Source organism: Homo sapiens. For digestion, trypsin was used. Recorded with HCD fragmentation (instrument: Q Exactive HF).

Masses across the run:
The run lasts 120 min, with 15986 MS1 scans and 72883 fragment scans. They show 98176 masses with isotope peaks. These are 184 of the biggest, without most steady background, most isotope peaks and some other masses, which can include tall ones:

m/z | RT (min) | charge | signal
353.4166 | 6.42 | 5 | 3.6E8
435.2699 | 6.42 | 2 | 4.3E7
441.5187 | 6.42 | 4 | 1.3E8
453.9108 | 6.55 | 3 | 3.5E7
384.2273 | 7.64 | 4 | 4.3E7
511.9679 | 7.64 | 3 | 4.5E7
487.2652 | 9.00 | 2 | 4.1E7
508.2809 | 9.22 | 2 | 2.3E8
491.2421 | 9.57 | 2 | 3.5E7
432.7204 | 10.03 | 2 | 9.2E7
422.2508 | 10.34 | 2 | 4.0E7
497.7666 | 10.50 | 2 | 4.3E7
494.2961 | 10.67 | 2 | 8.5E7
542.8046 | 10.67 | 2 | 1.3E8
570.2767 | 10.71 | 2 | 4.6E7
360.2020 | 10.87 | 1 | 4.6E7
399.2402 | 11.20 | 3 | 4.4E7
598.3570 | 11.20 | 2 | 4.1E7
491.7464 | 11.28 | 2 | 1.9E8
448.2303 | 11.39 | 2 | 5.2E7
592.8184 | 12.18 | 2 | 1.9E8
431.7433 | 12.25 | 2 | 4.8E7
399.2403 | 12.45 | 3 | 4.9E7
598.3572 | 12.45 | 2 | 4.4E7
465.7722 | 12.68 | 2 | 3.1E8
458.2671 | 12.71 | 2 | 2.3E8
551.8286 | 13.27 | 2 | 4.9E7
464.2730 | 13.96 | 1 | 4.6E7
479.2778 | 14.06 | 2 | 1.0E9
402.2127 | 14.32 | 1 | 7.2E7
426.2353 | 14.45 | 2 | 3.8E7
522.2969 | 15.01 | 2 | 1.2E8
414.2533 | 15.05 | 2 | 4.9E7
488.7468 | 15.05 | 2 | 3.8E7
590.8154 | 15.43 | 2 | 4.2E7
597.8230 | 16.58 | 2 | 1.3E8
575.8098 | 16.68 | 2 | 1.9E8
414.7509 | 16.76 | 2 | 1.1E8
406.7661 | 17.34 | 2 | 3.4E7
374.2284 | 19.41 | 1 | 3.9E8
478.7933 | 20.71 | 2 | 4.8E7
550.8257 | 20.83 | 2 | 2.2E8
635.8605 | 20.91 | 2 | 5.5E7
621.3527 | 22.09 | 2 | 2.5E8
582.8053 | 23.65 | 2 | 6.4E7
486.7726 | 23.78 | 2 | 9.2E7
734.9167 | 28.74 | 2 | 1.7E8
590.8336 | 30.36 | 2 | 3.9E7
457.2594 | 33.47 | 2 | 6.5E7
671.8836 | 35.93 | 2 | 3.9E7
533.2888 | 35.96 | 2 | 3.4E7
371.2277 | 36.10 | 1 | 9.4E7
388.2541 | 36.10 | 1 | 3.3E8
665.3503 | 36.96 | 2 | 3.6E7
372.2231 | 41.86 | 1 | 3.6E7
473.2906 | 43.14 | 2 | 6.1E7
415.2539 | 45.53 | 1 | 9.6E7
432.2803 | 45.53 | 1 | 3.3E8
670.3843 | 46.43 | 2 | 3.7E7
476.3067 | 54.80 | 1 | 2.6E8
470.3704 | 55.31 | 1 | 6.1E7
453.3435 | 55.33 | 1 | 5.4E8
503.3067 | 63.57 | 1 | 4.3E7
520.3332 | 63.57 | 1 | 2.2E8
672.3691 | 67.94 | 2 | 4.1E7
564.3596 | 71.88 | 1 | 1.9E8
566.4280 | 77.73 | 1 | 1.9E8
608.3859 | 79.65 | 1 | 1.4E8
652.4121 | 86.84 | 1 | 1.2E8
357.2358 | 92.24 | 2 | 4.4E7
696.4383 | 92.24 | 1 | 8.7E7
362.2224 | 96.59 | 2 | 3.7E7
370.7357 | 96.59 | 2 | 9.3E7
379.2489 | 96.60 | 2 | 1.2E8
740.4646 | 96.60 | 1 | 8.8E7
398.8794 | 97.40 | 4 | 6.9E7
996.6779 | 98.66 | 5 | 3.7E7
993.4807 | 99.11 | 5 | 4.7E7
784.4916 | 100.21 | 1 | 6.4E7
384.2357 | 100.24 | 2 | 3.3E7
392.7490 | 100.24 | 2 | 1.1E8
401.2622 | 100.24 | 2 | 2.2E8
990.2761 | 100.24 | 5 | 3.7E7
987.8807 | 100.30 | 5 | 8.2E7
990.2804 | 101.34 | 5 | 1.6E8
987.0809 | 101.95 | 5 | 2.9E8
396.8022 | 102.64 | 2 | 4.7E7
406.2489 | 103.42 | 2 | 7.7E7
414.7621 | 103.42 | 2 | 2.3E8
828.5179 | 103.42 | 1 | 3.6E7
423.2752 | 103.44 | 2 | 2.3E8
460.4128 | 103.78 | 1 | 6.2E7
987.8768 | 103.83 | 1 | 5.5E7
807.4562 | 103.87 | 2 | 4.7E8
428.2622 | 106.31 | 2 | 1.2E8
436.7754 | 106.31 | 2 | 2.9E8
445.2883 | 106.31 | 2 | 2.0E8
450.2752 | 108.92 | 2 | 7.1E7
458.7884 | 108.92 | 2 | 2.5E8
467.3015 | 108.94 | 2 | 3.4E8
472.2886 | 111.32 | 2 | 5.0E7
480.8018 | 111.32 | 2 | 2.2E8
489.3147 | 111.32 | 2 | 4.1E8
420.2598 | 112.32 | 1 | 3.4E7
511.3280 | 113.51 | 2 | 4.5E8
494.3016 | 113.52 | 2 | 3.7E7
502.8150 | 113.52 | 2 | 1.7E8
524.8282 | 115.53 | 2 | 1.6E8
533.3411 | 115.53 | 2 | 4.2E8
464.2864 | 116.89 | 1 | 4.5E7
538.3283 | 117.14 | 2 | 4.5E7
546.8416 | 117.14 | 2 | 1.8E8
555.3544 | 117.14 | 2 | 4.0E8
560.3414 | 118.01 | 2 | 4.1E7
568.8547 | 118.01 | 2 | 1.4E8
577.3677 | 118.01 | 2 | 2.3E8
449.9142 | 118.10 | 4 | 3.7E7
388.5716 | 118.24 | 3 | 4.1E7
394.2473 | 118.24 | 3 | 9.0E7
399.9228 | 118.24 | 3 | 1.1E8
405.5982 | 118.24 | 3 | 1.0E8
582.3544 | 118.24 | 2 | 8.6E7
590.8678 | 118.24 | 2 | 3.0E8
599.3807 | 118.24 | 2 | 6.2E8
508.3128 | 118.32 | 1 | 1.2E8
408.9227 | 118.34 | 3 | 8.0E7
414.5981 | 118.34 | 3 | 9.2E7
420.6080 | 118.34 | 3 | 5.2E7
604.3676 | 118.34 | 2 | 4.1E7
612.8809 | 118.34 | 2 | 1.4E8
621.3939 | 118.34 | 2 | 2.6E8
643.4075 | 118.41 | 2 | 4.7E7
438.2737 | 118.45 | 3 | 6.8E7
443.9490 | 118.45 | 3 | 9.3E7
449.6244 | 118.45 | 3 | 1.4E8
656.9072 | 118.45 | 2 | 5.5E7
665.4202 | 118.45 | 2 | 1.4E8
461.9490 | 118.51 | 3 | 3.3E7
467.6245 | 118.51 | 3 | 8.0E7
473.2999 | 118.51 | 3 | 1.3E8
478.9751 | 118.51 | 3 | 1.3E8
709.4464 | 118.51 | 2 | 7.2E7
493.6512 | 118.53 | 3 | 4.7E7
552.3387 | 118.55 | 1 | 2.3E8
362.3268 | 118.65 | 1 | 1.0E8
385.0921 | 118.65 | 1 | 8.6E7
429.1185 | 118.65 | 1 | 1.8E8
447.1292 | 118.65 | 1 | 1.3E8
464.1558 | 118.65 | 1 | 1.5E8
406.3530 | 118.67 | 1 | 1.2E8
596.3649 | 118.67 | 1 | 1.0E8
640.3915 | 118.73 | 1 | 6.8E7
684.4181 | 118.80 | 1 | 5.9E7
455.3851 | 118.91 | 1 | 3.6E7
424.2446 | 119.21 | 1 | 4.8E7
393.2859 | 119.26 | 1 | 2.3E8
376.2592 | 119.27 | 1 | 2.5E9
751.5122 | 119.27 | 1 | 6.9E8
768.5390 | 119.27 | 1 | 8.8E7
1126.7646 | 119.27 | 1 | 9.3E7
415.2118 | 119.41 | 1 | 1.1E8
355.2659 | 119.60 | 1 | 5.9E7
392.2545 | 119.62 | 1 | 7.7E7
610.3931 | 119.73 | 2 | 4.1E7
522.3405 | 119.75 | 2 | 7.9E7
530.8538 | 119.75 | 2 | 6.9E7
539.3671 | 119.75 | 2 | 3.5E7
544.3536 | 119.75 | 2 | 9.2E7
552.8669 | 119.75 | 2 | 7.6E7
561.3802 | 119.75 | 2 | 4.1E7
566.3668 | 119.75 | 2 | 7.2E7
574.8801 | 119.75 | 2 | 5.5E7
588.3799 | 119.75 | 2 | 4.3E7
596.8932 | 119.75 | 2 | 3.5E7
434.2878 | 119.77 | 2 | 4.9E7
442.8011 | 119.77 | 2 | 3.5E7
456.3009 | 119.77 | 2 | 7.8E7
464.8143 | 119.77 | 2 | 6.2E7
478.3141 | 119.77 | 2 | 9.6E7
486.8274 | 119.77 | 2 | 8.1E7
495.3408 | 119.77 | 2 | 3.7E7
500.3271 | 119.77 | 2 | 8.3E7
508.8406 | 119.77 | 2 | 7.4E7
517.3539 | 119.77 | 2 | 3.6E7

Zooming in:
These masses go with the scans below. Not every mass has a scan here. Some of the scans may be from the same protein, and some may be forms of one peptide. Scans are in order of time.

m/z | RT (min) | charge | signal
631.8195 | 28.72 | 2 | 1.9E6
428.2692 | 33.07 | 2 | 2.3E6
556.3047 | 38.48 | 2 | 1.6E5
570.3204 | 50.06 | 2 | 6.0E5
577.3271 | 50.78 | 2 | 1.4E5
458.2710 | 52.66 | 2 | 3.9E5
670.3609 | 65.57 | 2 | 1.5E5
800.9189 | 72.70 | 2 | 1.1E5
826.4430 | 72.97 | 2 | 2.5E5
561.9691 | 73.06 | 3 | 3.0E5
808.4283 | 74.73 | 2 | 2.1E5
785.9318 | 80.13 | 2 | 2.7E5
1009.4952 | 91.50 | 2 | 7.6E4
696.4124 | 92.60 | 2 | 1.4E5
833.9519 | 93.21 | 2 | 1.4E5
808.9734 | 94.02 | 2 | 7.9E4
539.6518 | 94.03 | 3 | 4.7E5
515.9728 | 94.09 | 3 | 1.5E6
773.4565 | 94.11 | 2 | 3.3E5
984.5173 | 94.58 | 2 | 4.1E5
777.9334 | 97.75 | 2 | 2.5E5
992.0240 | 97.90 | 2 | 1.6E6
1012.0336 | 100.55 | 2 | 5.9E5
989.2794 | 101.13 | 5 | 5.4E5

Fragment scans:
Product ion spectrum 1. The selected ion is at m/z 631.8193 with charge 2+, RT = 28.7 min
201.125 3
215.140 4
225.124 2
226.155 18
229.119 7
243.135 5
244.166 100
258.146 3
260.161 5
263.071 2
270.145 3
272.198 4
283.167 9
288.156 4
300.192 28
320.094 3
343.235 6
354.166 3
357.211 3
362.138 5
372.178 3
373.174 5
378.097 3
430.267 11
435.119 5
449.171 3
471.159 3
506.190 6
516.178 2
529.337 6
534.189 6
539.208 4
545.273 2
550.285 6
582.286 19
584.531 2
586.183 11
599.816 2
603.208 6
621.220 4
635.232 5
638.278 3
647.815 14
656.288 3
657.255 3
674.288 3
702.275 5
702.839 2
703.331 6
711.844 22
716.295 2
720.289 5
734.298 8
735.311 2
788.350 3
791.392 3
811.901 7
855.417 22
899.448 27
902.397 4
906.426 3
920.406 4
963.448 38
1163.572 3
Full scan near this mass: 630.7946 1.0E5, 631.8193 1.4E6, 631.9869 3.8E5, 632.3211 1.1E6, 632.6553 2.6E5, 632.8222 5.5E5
Peak annotations:
- 226.155: y2-H2O
- 244.166: y2
- 258.146: internal-K(lac)G
- 263.071: internal-DM(ox)
- 272.198: a2
- 283.167: b2-NH3
- 300.192: b2
- 320.094: internal-GDM(ox)
- 343.235: y3
- 357.211: b3
- 362.138: internal-M(ox)DV
- 373.174: internal-K(lac)GD
- 378.097: internal-DM(ox)D
- 430.267: y4
- 435.119: internal-GDM(ox)D
- 449.171: internal-M(ox)DVS
- 529.337: y5
- 550.285: y10-CH4SO(2+)
- 582.286: y10(2+)
- 716.295: b6-H2O
- 734.298: b6
- 791.392: y7
- 899.448: y9-CH4SO
- 902.397: b8-H2O
- 906.426: y8
- 920.406: b8
- 963.448: y9
- 1163.572: y10
Assignment: VK(lac)GDM(ox)DVSVPK (0.75)
From: Neuroblast differentiation-associated protein AHNAK (AHNAK, Q09666), if the peptide is right

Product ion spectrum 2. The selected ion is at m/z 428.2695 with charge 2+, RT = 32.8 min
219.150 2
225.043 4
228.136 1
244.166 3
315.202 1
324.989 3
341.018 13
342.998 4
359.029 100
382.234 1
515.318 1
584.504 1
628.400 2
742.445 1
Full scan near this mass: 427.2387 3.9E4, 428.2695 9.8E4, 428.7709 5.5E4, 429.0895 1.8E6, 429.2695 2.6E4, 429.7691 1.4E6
Peak annotations:
- 228.136: b2
- 244.166: y2
- 315.202: y3
- 515.318: y4
- 628.400: y5
- 742.445: y6
Assignment: LNIK(lac)APK (0.15); LNLK(lac)APK (0.15); INIK(lac)APK (0.15)
Leucine and isoleucine cannot be told apart here.
From: Neuroblast differentiation-associated protein AHNAK (AHNAK, Q09666), if the peptide is right

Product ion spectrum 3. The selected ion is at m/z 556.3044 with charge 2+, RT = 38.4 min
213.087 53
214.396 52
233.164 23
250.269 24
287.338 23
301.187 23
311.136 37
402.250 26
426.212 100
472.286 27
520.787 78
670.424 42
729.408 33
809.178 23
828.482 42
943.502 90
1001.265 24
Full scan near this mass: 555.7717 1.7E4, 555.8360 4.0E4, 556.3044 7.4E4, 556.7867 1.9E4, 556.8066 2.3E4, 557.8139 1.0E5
Peak annotations:
- 213.087: internal-PD
- 301.187: y3
- 426.212: b8-NH3(2+)
- 520.787: y9(2+)
- 729.408: y6
- 828.482: y7
- 943.502: y8
Assignment: APDVDIK(lac)GPK (0.85)
From: Neuroblast differentiation-associated protein AHNAK (AHNAK, Q09666)

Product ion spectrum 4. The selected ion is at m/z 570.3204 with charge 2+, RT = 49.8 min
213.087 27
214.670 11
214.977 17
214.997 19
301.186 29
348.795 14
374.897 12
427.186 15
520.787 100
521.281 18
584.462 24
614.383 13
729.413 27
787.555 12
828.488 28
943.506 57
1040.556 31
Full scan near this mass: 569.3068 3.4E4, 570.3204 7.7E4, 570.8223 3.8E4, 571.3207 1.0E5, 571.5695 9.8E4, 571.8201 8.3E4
Peak annotations:
- 213.087: internal-PD
- 301.186: y3
- 520.787: y9(2+)
- 614.383: y5
- 729.413: y6
- 828.488: y7
- 943.506: y8
- 1040.556: y9
Assignment: VPDVDIK(lac)GPK (0.70)
From: Neuroblast differentiation-associated protein AHNAK (AHNAK, Q09666), if the peptide is right

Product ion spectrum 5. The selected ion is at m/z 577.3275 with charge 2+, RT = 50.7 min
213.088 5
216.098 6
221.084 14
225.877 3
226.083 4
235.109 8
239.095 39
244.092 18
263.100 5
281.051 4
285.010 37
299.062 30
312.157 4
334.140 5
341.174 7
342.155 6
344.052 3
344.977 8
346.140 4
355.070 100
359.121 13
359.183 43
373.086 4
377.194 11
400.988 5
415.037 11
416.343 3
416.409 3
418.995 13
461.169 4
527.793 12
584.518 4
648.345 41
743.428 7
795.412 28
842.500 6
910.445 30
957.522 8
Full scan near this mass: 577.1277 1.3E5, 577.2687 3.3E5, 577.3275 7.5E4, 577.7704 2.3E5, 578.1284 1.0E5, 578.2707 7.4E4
Peak annotations:
- 312.157: b3
- 527.793: y9(2+)
- 743.428: y6
- 842.500: y7
- 957.522: y8
Assignment: VPDVEIKGPK(lac) (0.25); VPDVEIK(lac)GPK (0.10)
Same sequence; the site is what is uncertain.
From: Neuroblast differentiation-associated protein AHNAK (AHNAK, Q09666), if the peptide is right

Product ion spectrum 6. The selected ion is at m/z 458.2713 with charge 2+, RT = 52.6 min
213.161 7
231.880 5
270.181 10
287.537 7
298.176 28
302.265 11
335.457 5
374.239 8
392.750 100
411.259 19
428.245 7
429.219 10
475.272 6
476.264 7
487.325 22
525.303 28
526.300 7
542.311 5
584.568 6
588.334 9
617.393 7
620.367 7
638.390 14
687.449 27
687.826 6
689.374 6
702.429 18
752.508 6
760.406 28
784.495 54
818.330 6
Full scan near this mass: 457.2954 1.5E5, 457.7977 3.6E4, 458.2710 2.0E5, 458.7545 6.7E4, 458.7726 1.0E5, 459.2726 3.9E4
Peak annotations:
- 270.181: internal-PK(lac)-CO
- 298.176: internal-PK(lac)
- 374.239: y3
- 392.750: y6(2+)
- 411.259: internal-PK(lac)L
- 429.219: b3
- 487.325: y4
- 525.303: internal-PK(lac)LN
- 542.311: b4
- 638.390: internal-PK(lac)LNI
- 687.449: y5
- 784.495: y6
Assignment: MPK(lac)LNIK (0.75)
From: Neuroblast differentiation-associated protein AHNAK (AHNAK, Q09666), if the peptide is right

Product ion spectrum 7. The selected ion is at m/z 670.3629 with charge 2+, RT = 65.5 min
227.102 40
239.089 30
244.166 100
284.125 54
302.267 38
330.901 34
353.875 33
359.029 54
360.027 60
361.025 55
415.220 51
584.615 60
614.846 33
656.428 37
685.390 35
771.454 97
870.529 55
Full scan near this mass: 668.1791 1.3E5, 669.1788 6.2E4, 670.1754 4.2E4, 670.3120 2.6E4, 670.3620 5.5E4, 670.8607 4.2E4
Peak annotations:
- 244.166: y2
- 284.125: internal-EGP
- 415.220: internal-DVK(lac)
- 656.428: y5
- 771.454: y6
- 870.529: y7
Assignment: GEGPEVDVK(lac)LPK (0.40)
From: Neuroblast differentiation-associated protein AHNAK (AHNAK, Q09666), if the peptide is right

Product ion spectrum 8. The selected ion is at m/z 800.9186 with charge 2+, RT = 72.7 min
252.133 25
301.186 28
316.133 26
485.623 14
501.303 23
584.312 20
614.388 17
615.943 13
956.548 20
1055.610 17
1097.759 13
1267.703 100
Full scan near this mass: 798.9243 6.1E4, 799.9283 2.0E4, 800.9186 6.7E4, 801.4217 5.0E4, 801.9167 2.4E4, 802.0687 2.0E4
Peak annotations:
- 301.186: y3
- 316.133: b3-H2O
- 501.303: y4
- 614.388: y5
- 956.548: y8
- 1055.610: y9
- 1267.703: y11
Assignment: VSM(ox)PDVDLNLK(lac)GPK (0.40)
From: Neuroblast differentiation-associated protein AHNAK (AHNAK, Q09666), if the peptide is right

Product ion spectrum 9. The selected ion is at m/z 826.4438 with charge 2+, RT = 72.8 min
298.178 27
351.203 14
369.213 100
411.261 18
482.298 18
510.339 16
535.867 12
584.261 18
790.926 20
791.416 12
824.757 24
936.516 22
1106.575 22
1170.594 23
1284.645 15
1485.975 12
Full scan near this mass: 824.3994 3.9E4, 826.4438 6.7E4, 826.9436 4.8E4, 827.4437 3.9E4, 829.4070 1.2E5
Peak annotations:
- 298.178: internal-PK(lac)
- 351.203: b3-H2O
- 369.213: b3
- 411.261: internal-PK(lac)I
- 482.298: b4
- 510.339: y4
- 790.926: y13(2+)
- 936.516: y8
- 1170.594: y10
Assignment: APK(lac)ISM(ox)PDVDLHLK (0.40)
From: Neuroblast differentiation-associated protein AHNAK (AHNAK, Q09666), if the peptide is right

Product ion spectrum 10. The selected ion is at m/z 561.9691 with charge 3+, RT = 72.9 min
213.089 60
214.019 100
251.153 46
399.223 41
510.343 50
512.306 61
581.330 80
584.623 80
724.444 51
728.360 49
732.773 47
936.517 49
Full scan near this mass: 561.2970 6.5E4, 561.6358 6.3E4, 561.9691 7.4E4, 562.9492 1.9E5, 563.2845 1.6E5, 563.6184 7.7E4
Peak annotations:
- 213.089: internal-PD
- 251.153: internal-LH
- 399.223: b3
- 510.343: y4
- 512.306: b4
- 581.330: b5-H2O
- 724.444: y6
- 728.360: b6-H2O
- 936.517: y8
Assignment: TPK(lac)ISM(ox)PDVDLHLK via the M+2 peak (0.40)
From: Neuroblast differentiation-associated protein AHNAK (AHNAK, Q09666), if the peptide is right

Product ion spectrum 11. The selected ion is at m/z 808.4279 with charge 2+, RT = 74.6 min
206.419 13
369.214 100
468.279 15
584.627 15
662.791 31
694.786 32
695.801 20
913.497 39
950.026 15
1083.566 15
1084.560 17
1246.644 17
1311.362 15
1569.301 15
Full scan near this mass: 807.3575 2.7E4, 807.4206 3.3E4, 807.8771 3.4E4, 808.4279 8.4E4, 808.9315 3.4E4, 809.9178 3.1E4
Peak annotations:
- 369.214: b3
- 468.279: b4
- 913.497: y8
- 1083.566: y10-CH4SO
- 1246.644: y11
Assignment: APK(lac)VSM(ox)PDVDLNLK via the M+1 peak (0.40)
From: Neuroblast differentiation-associated protein AHNAK (AHNAK, Q09666), if the peptide is right

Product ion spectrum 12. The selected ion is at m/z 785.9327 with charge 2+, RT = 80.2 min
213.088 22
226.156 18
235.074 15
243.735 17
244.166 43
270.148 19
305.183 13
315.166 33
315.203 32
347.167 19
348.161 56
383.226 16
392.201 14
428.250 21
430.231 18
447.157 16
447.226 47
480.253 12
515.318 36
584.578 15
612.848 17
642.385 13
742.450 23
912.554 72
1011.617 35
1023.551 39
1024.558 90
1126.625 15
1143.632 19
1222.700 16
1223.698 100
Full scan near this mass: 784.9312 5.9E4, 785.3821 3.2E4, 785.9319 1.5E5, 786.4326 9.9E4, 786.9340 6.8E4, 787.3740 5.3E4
Peak annotations:
- 213.088: internal-PD
- 226.156: y2-H2O
- 235.074: internal-SM(ox)
- 244.166: y2
- 315.203: y3
- 348.161: b3
- 428.250: internal-NLK(lac)
- 447.157: internal-SM(ox)PD
- 515.318: y4
- 742.450: y6
- 912.554: y8
- 1011.617: y9
- 1223.698: y11
Assignment: ISM(ox)PDVGLNLK(lac)APK (0.75)
From: Neuroblast differentiation-associated protein AHNAK (AHNAK, Q09666), if the peptide is right

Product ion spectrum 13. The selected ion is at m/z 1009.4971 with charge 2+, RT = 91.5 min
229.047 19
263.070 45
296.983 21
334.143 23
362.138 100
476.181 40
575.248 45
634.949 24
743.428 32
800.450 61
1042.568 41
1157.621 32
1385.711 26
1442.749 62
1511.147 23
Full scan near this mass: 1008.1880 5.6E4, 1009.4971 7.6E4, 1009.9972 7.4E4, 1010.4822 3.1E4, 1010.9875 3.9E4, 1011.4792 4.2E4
Peak annotations:
- 263.070: b2
- 334.143: a3
- 362.138: b3
- 476.181: b4
- 575.248: b5
- 743.428: y6
- 800.450: y7
- 1042.568: y9
- 1157.621: y10
- 1385.711: y12
- 1442.749: y13
Assignment: M(ox)DVNVGDIDIEGPEGK(lac)LK via the M+1 peak (0.75)
From: Neuroblast differentiation-associated protein AHNAK (AHNAK, Q09666), if the peptide is right

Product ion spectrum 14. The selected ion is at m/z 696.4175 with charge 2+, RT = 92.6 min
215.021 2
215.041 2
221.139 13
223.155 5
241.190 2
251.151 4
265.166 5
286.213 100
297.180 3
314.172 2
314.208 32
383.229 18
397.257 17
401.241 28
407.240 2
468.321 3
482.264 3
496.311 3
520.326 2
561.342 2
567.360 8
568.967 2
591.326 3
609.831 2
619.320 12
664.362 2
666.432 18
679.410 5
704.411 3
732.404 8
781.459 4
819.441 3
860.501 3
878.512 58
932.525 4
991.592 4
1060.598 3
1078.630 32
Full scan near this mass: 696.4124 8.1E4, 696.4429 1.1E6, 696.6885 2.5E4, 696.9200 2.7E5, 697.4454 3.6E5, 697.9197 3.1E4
Peak annotations:
- 223.155: internal-LH-CO
- 251.151: internal-LH
- 286.213: a2
- 297.180: b2-NH3
- 314.208: b2
- 383.229: b3-H2O
- 397.257: y3
- 401.241: b3
- 407.240: internal-VGLH
- 482.264: internal-PDVGL
- 496.311: b4-H2O
- 567.360: y5
- 619.320: internal-PDVGLH
- 666.432: y6
- 781.459: y7
- 860.501: y8-H2O
- 878.512: y8
- 991.592: y9
- 1078.630: y10
Assignment: K(lac)ISIPDVGLHLK (0.90)
From: Neuroblast differentiation-associated protein AHNAK (AHNAK, Q09666)

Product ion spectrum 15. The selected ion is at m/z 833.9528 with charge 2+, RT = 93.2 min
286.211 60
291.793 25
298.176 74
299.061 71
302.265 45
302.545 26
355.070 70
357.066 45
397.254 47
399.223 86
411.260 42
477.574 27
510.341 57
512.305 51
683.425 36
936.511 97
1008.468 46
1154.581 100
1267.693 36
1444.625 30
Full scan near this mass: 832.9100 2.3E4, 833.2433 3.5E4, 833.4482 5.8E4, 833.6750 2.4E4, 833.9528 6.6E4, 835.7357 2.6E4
Peak annotations:
- 298.176: internal-PK(lac)
- 397.254: y3
- 399.223: b3
- 411.260: internal-PK(lac)I
- 510.341: y4
- 512.305: b4
- 936.511: y8
- 1154.581: y10
Assignment: TPK(lac)ISMPDVDLHLK via the M+1 peak (0.40)
From: Neuroblast differentiation-associated protein AHNAK (AHNAK, Q09666), if the peptide is right

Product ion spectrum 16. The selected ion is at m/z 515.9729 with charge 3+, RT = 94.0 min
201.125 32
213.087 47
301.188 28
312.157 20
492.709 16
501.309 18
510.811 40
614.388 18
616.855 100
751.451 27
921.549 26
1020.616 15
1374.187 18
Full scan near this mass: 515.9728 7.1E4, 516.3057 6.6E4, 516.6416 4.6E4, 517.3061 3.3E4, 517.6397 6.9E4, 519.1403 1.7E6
Peak annotations:
- 201.125: b2
- 213.087: internal-PD
- 301.188: y3
- 312.157: internal-PDV
- 501.309: y4
- 510.811: y9(2+)
- 614.388: y5
- 616.855: y11(2+)
- 751.451: y6
- 921.549: y8
- 1020.616: y9
Assignment: ISIPDVGLHLK(lac)GPK (0.75)
From: Neuroblast differentiation-associated protein AHNAK (AHNAK, Q09666), if the peptide is right

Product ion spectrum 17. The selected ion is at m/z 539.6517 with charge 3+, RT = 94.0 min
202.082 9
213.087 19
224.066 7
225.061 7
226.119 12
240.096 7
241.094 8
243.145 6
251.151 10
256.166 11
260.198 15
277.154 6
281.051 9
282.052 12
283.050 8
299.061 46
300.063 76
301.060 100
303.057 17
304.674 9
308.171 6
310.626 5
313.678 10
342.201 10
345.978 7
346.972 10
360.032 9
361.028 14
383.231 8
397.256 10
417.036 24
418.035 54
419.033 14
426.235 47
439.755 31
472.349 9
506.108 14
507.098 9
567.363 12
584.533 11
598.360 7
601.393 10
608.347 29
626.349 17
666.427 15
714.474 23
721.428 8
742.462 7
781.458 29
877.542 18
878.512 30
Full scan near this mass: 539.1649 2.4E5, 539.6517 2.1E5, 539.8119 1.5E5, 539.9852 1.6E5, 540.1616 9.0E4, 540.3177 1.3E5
Compared with scan 14, this peptide measures about 225.11 Da heavier. Shared peaks include that scan's y3, y5, y6, y7 and y8. Moved by the same mass: that scan's b3 to 626.349 (b5 here).
Peak annotations:
- 226.119: b2
- 260.198: y2
- 304.674: b5-H2O(2+)
- 308.171: internal-GLH
- 313.678: b5(2+)
- 397.256: y3
- 426.235: b3
- 439.755: y8(2+)
- 567.363: y5
- 598.360: a5
- 608.347: b5-H2O
- 626.349: b5
- 666.427: y6
- 721.428: b6-H2O
- 781.458: y7
- 878.512: y8
Assignment: PQK(lac)ISIPDVGLHLK (0.90)
From: Neuroblast differentiation-associated protein AHNAK (AHNAK, Q09666)

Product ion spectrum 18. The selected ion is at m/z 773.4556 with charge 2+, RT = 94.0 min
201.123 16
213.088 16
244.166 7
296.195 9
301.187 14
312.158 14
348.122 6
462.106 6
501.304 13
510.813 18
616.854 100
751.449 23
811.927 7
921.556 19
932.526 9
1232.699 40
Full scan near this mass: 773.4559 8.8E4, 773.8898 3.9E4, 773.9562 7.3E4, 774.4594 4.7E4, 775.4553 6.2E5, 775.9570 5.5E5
Peak annotations:
- 201.123: b2
- 213.088: internal-PD
- 244.166: y2
- 296.195: b3-H2O
- 301.187: y3
- 312.158: internal-PDV
- 501.304: y4
- 510.813: y9(2+)
- 616.854: y11(2+)
- 751.449: y6
- 921.556: y8
- 932.526: b9
- 1232.699: y11
Assignment: ISIPDVGLHLK(lac)GPK (0.75)
From: Neuroblast differentiation-associated protein AHNAK (AHNAK, Q09666), if the peptide is right

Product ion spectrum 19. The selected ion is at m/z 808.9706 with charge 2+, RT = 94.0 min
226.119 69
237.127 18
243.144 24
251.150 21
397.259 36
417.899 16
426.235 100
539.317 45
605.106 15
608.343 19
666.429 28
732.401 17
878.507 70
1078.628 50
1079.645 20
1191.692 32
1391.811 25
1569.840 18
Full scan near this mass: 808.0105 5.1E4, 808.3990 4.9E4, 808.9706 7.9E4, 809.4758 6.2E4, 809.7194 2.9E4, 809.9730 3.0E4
Peak annotations:
- 226.119: b2
- 251.150: internal-LH
- 397.259: y3
- 426.235: b3
- 539.317: b4
- 608.343: b5-H2O
- 666.429: y6
- 878.507: y8
- 1078.628: y10
- 1191.692: y11
- 1391.811: y12
Assignment: PQK(lac)ISIPDVGLHLK (0.40)
From: Neuroblast differentiation-associated protein AHNAK (AHNAK, Q09666), if the peptide is right

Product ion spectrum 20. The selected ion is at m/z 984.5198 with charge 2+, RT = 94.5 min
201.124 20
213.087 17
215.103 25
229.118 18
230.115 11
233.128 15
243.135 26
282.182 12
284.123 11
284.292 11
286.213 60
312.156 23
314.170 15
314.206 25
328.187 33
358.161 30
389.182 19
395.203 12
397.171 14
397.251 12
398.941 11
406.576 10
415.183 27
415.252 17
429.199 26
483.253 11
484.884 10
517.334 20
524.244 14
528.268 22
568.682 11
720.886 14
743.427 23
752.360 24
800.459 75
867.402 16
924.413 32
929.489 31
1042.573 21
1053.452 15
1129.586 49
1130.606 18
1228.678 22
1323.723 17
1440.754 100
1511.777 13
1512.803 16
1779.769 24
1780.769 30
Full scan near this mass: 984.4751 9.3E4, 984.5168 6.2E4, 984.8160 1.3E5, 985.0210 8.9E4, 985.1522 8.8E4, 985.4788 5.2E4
Peak annotations:
- 215.103: b2
- 284.123: internal-APD
- 312.156: internal-PDV
- 314.170: internal-IEA
- 328.187: b3
- 358.161: internal-DIE
- 429.199: internal-DIEA
- 517.334: y4
- 528.268: b5
- 720.886: y13(2+)
- 743.427: y6
- 800.459: y7
- 929.489: y8
- 1042.573: y9
- 1228.678: y11
- 1440.754: y13
- 1511.777: y14
Assignment: VDIEAPDVSLEGPEGK(lac)LK (0.50); VDIEAPDVSLEGPEGKLK(lac) (0.20)
Same sequence; the site is what is uncertain.
From: Neuroblast differentiation-associated protein AHNAK (AHNAK, Q09666), if the peptide is right

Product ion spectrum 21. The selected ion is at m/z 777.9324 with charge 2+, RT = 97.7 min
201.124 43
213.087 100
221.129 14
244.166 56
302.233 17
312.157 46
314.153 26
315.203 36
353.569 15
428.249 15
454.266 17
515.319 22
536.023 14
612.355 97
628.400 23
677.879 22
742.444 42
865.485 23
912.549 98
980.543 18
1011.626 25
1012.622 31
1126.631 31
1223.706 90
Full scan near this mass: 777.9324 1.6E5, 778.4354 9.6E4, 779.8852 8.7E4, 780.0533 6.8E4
Peak annotations:
- 201.124: b2
- 213.087: internal-PD
- 244.166: y2
- 312.157: internal-PDV
- 314.153: b3-H2O
- 315.203: y3
- 428.249: internal-NLK(lac)
- 515.319: y4
- 612.355: y11(2+)
- 628.400: y5
- 677.879: y12(2+)
- 742.444: y6
- 912.549: y8
- 1011.626: y9
- 1012.622: y9 isotope
- 1126.631: y10
- 1223.706: y11
Assignment: ISMPDVGLNLK(lac)APK (0.75)
From: Neuroblast differentiation-associated protein AHNAK (AHNAK, Q09666), if the peptide is right

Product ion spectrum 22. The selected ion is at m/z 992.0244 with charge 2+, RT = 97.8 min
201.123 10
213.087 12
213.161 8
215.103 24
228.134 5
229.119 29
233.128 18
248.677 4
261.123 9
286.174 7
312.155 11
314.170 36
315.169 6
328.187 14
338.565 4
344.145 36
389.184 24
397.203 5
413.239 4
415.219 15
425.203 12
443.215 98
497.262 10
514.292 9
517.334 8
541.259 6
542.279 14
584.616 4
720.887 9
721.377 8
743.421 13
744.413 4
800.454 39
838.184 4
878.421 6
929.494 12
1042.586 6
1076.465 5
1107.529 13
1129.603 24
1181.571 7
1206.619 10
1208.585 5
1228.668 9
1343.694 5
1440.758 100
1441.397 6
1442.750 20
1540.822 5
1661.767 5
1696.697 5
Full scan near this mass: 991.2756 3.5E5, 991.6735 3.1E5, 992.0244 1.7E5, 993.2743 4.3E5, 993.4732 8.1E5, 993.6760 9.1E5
Peak annotations:
- 201.123: internal-SL
- 213.087: internal-PD
- 215.103: b2
- 229.119: internal-VE
- 286.174: a3
- 312.155: internal-VPD
- 314.170: b3
- 328.187: internal-VEV
- 344.145: internal-DVE
- 415.219: a4
- 425.203: b4-H2O
- 443.215: b4
- 517.334: y4
- 542.279: b5
- 720.887: y13(2+)
- 743.421: y6
- 800.454: y7
- 929.494: y8
- 1042.586: y9
- 1129.603: y10
- 1228.668: y11
- 1343.694: y12
- 1440.758: y13
Assignment: VDVEVPDVSLEGPEGK(lac)LK via the M+1 peak (0.70); VDVEVPDVSLEGPEGKLK(lac) via the M+1 peak (0.05)
Same sequence; the site is what is uncertain.
From: Neuroblast differentiation-associated protein AHNAK (AHNAK, Q09666), if the peptide is right

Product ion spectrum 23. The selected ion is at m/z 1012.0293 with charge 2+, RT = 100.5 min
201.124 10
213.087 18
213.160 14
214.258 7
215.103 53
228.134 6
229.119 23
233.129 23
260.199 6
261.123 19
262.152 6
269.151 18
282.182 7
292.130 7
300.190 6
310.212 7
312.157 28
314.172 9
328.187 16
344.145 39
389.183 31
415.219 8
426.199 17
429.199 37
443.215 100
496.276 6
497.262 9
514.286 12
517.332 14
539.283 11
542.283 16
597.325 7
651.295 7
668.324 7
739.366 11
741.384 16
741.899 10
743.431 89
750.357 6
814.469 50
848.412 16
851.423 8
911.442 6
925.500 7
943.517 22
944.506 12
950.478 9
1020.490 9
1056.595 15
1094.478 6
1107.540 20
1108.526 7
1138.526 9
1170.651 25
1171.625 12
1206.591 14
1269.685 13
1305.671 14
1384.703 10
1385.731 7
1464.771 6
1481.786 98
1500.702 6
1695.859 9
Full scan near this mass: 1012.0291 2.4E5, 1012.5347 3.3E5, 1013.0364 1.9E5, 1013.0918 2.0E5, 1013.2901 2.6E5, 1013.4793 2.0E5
Peak annotations:
- 201.124: internal-DI-CO
- 213.087: internal-PD
- 215.103: b2
- 228.134: internal-NL
- 229.119: internal-DI
- 260.199: y2
- 300.190: a3
- 312.157: internal-DVP
- 314.172: internal-LEA
- 328.187: b3
- 344.145: internal-DID
- 415.219: a4
- 426.199: internal-PDVN
- 443.215: b4
- 514.286: a5
- 517.332: y4
- 539.283: internal-PDVNL
- 542.283: b5
- 597.325: internal-PEGK(lac)L
- 668.324: internal-PDVNLE
- 743.431: y6
- 814.469: y7
- 925.500: y8-H2O
- 943.517: y8
- 1056.595: y9
- 1464.771: y13-NH3
- 1481.786: y13
Assignment: VDIDVPDVNLEAPEGK(lac)LK (0.75)
From: Neuroblast differentiation-associated protein AHNAK (AHNAK, Q09666), if the peptide is right

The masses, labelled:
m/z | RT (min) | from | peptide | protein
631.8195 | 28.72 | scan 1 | VK(lac)GDM(ox)DVSVPK (uncertain) | AHNAK, if the peptide is right
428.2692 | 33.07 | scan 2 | LNIK(lac)APK (only a guess) | AHNAK, if the peptide is right
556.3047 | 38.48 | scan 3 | APDVDIK(lac)GPK | AHNAK
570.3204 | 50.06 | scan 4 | VPDVDIK(lac)GPK (uncertain) | AHNAK, if the peptide is right
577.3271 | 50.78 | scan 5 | VPDVEIKGPK(lac) (only a guess) | AHNAK, if the peptide is right
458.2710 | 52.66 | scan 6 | MPK(lac)LNIK (uncertain) | AHNAK, if the peptide is right
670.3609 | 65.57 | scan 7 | GEGPEVDVK(lac)LPK (only a guess) | AHNAK, if the peptide is right
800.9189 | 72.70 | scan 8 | VSM(ox)PDVDLNLK(lac)GPK (only a guess) | AHNAK, if the peptide is right
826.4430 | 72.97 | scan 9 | APK(lac)ISM(ox)PDVDLHLK (only a guess) | AHNAK, if the peptide is right
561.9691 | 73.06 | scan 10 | TPK(lac)ISM(ox)PDVDLHLK via the M+2 peak (only a guess) | AHNAK, if the peptide is right
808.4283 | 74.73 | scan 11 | APK(lac)VSM(ox)PDVDLNLK via the M+1 peak (only a guess) | AHNAK, if the peptide is right
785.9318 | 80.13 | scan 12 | ISM(ox)PDVGLNLK(lac)APK (uncertain) | AHNAK, if the peptide is right
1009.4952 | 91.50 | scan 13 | M(ox)DVNVGDIDIEGPEGK(lac)LK via the M+1 peak (uncertain) | AHNAK, if the peptide is right
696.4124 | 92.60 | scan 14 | K(lac)ISIPDVGLHLK | AHNAK
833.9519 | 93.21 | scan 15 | TPK(lac)ISMPDVDLHLK via the M+1 peak (only a guess) | AHNAK, if the peptide is right
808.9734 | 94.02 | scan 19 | PQK(lac)ISIPDVGLHLK (only a guess) | AHNAK, if the peptide is right
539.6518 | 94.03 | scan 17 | PQK(lac)ISIPDVGLHLK | AHNAK
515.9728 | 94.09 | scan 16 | ISIPDVGLHLK(lac)GPK (uncertain) | AHNAK, if the peptide is right
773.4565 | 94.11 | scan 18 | ISIPDVGLHLK(lac)GPK (uncertain) | AHNAK, if the peptide is right
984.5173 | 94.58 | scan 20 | VDIEAPDVSLEGPEGK(lac)LK (uncertain) | AHNAK, if the peptide is right
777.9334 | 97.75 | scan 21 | ISMPDVGLNLK(lac)APK (uncertain) | AHNAK, if the peptide is right
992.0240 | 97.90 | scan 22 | VDVEVPDVSLEGPEGK(lac)LK via the M+1 peak (uncertain) | AHNAK, if the peptide is right
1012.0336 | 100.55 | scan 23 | VDIDVPDVNLEAPEGK(lac)LK (uncertain) | AHNAK, if the peptide is right
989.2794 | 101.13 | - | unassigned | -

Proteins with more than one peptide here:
- Scans 3, 14 and 17: 3 peptides of Neuroblast differentiation-associated protein AHNAK (AHNAK, Q09666). These scans cover residues 1448-1461 and 1482-1491 of its 5890 residues. Scans 1, 2, 4, 5, 6, 7, 8, 9, 10, 11, 12, 13, 15, 16, 18, 19, 20, 21, 22 and 23 may belong here too.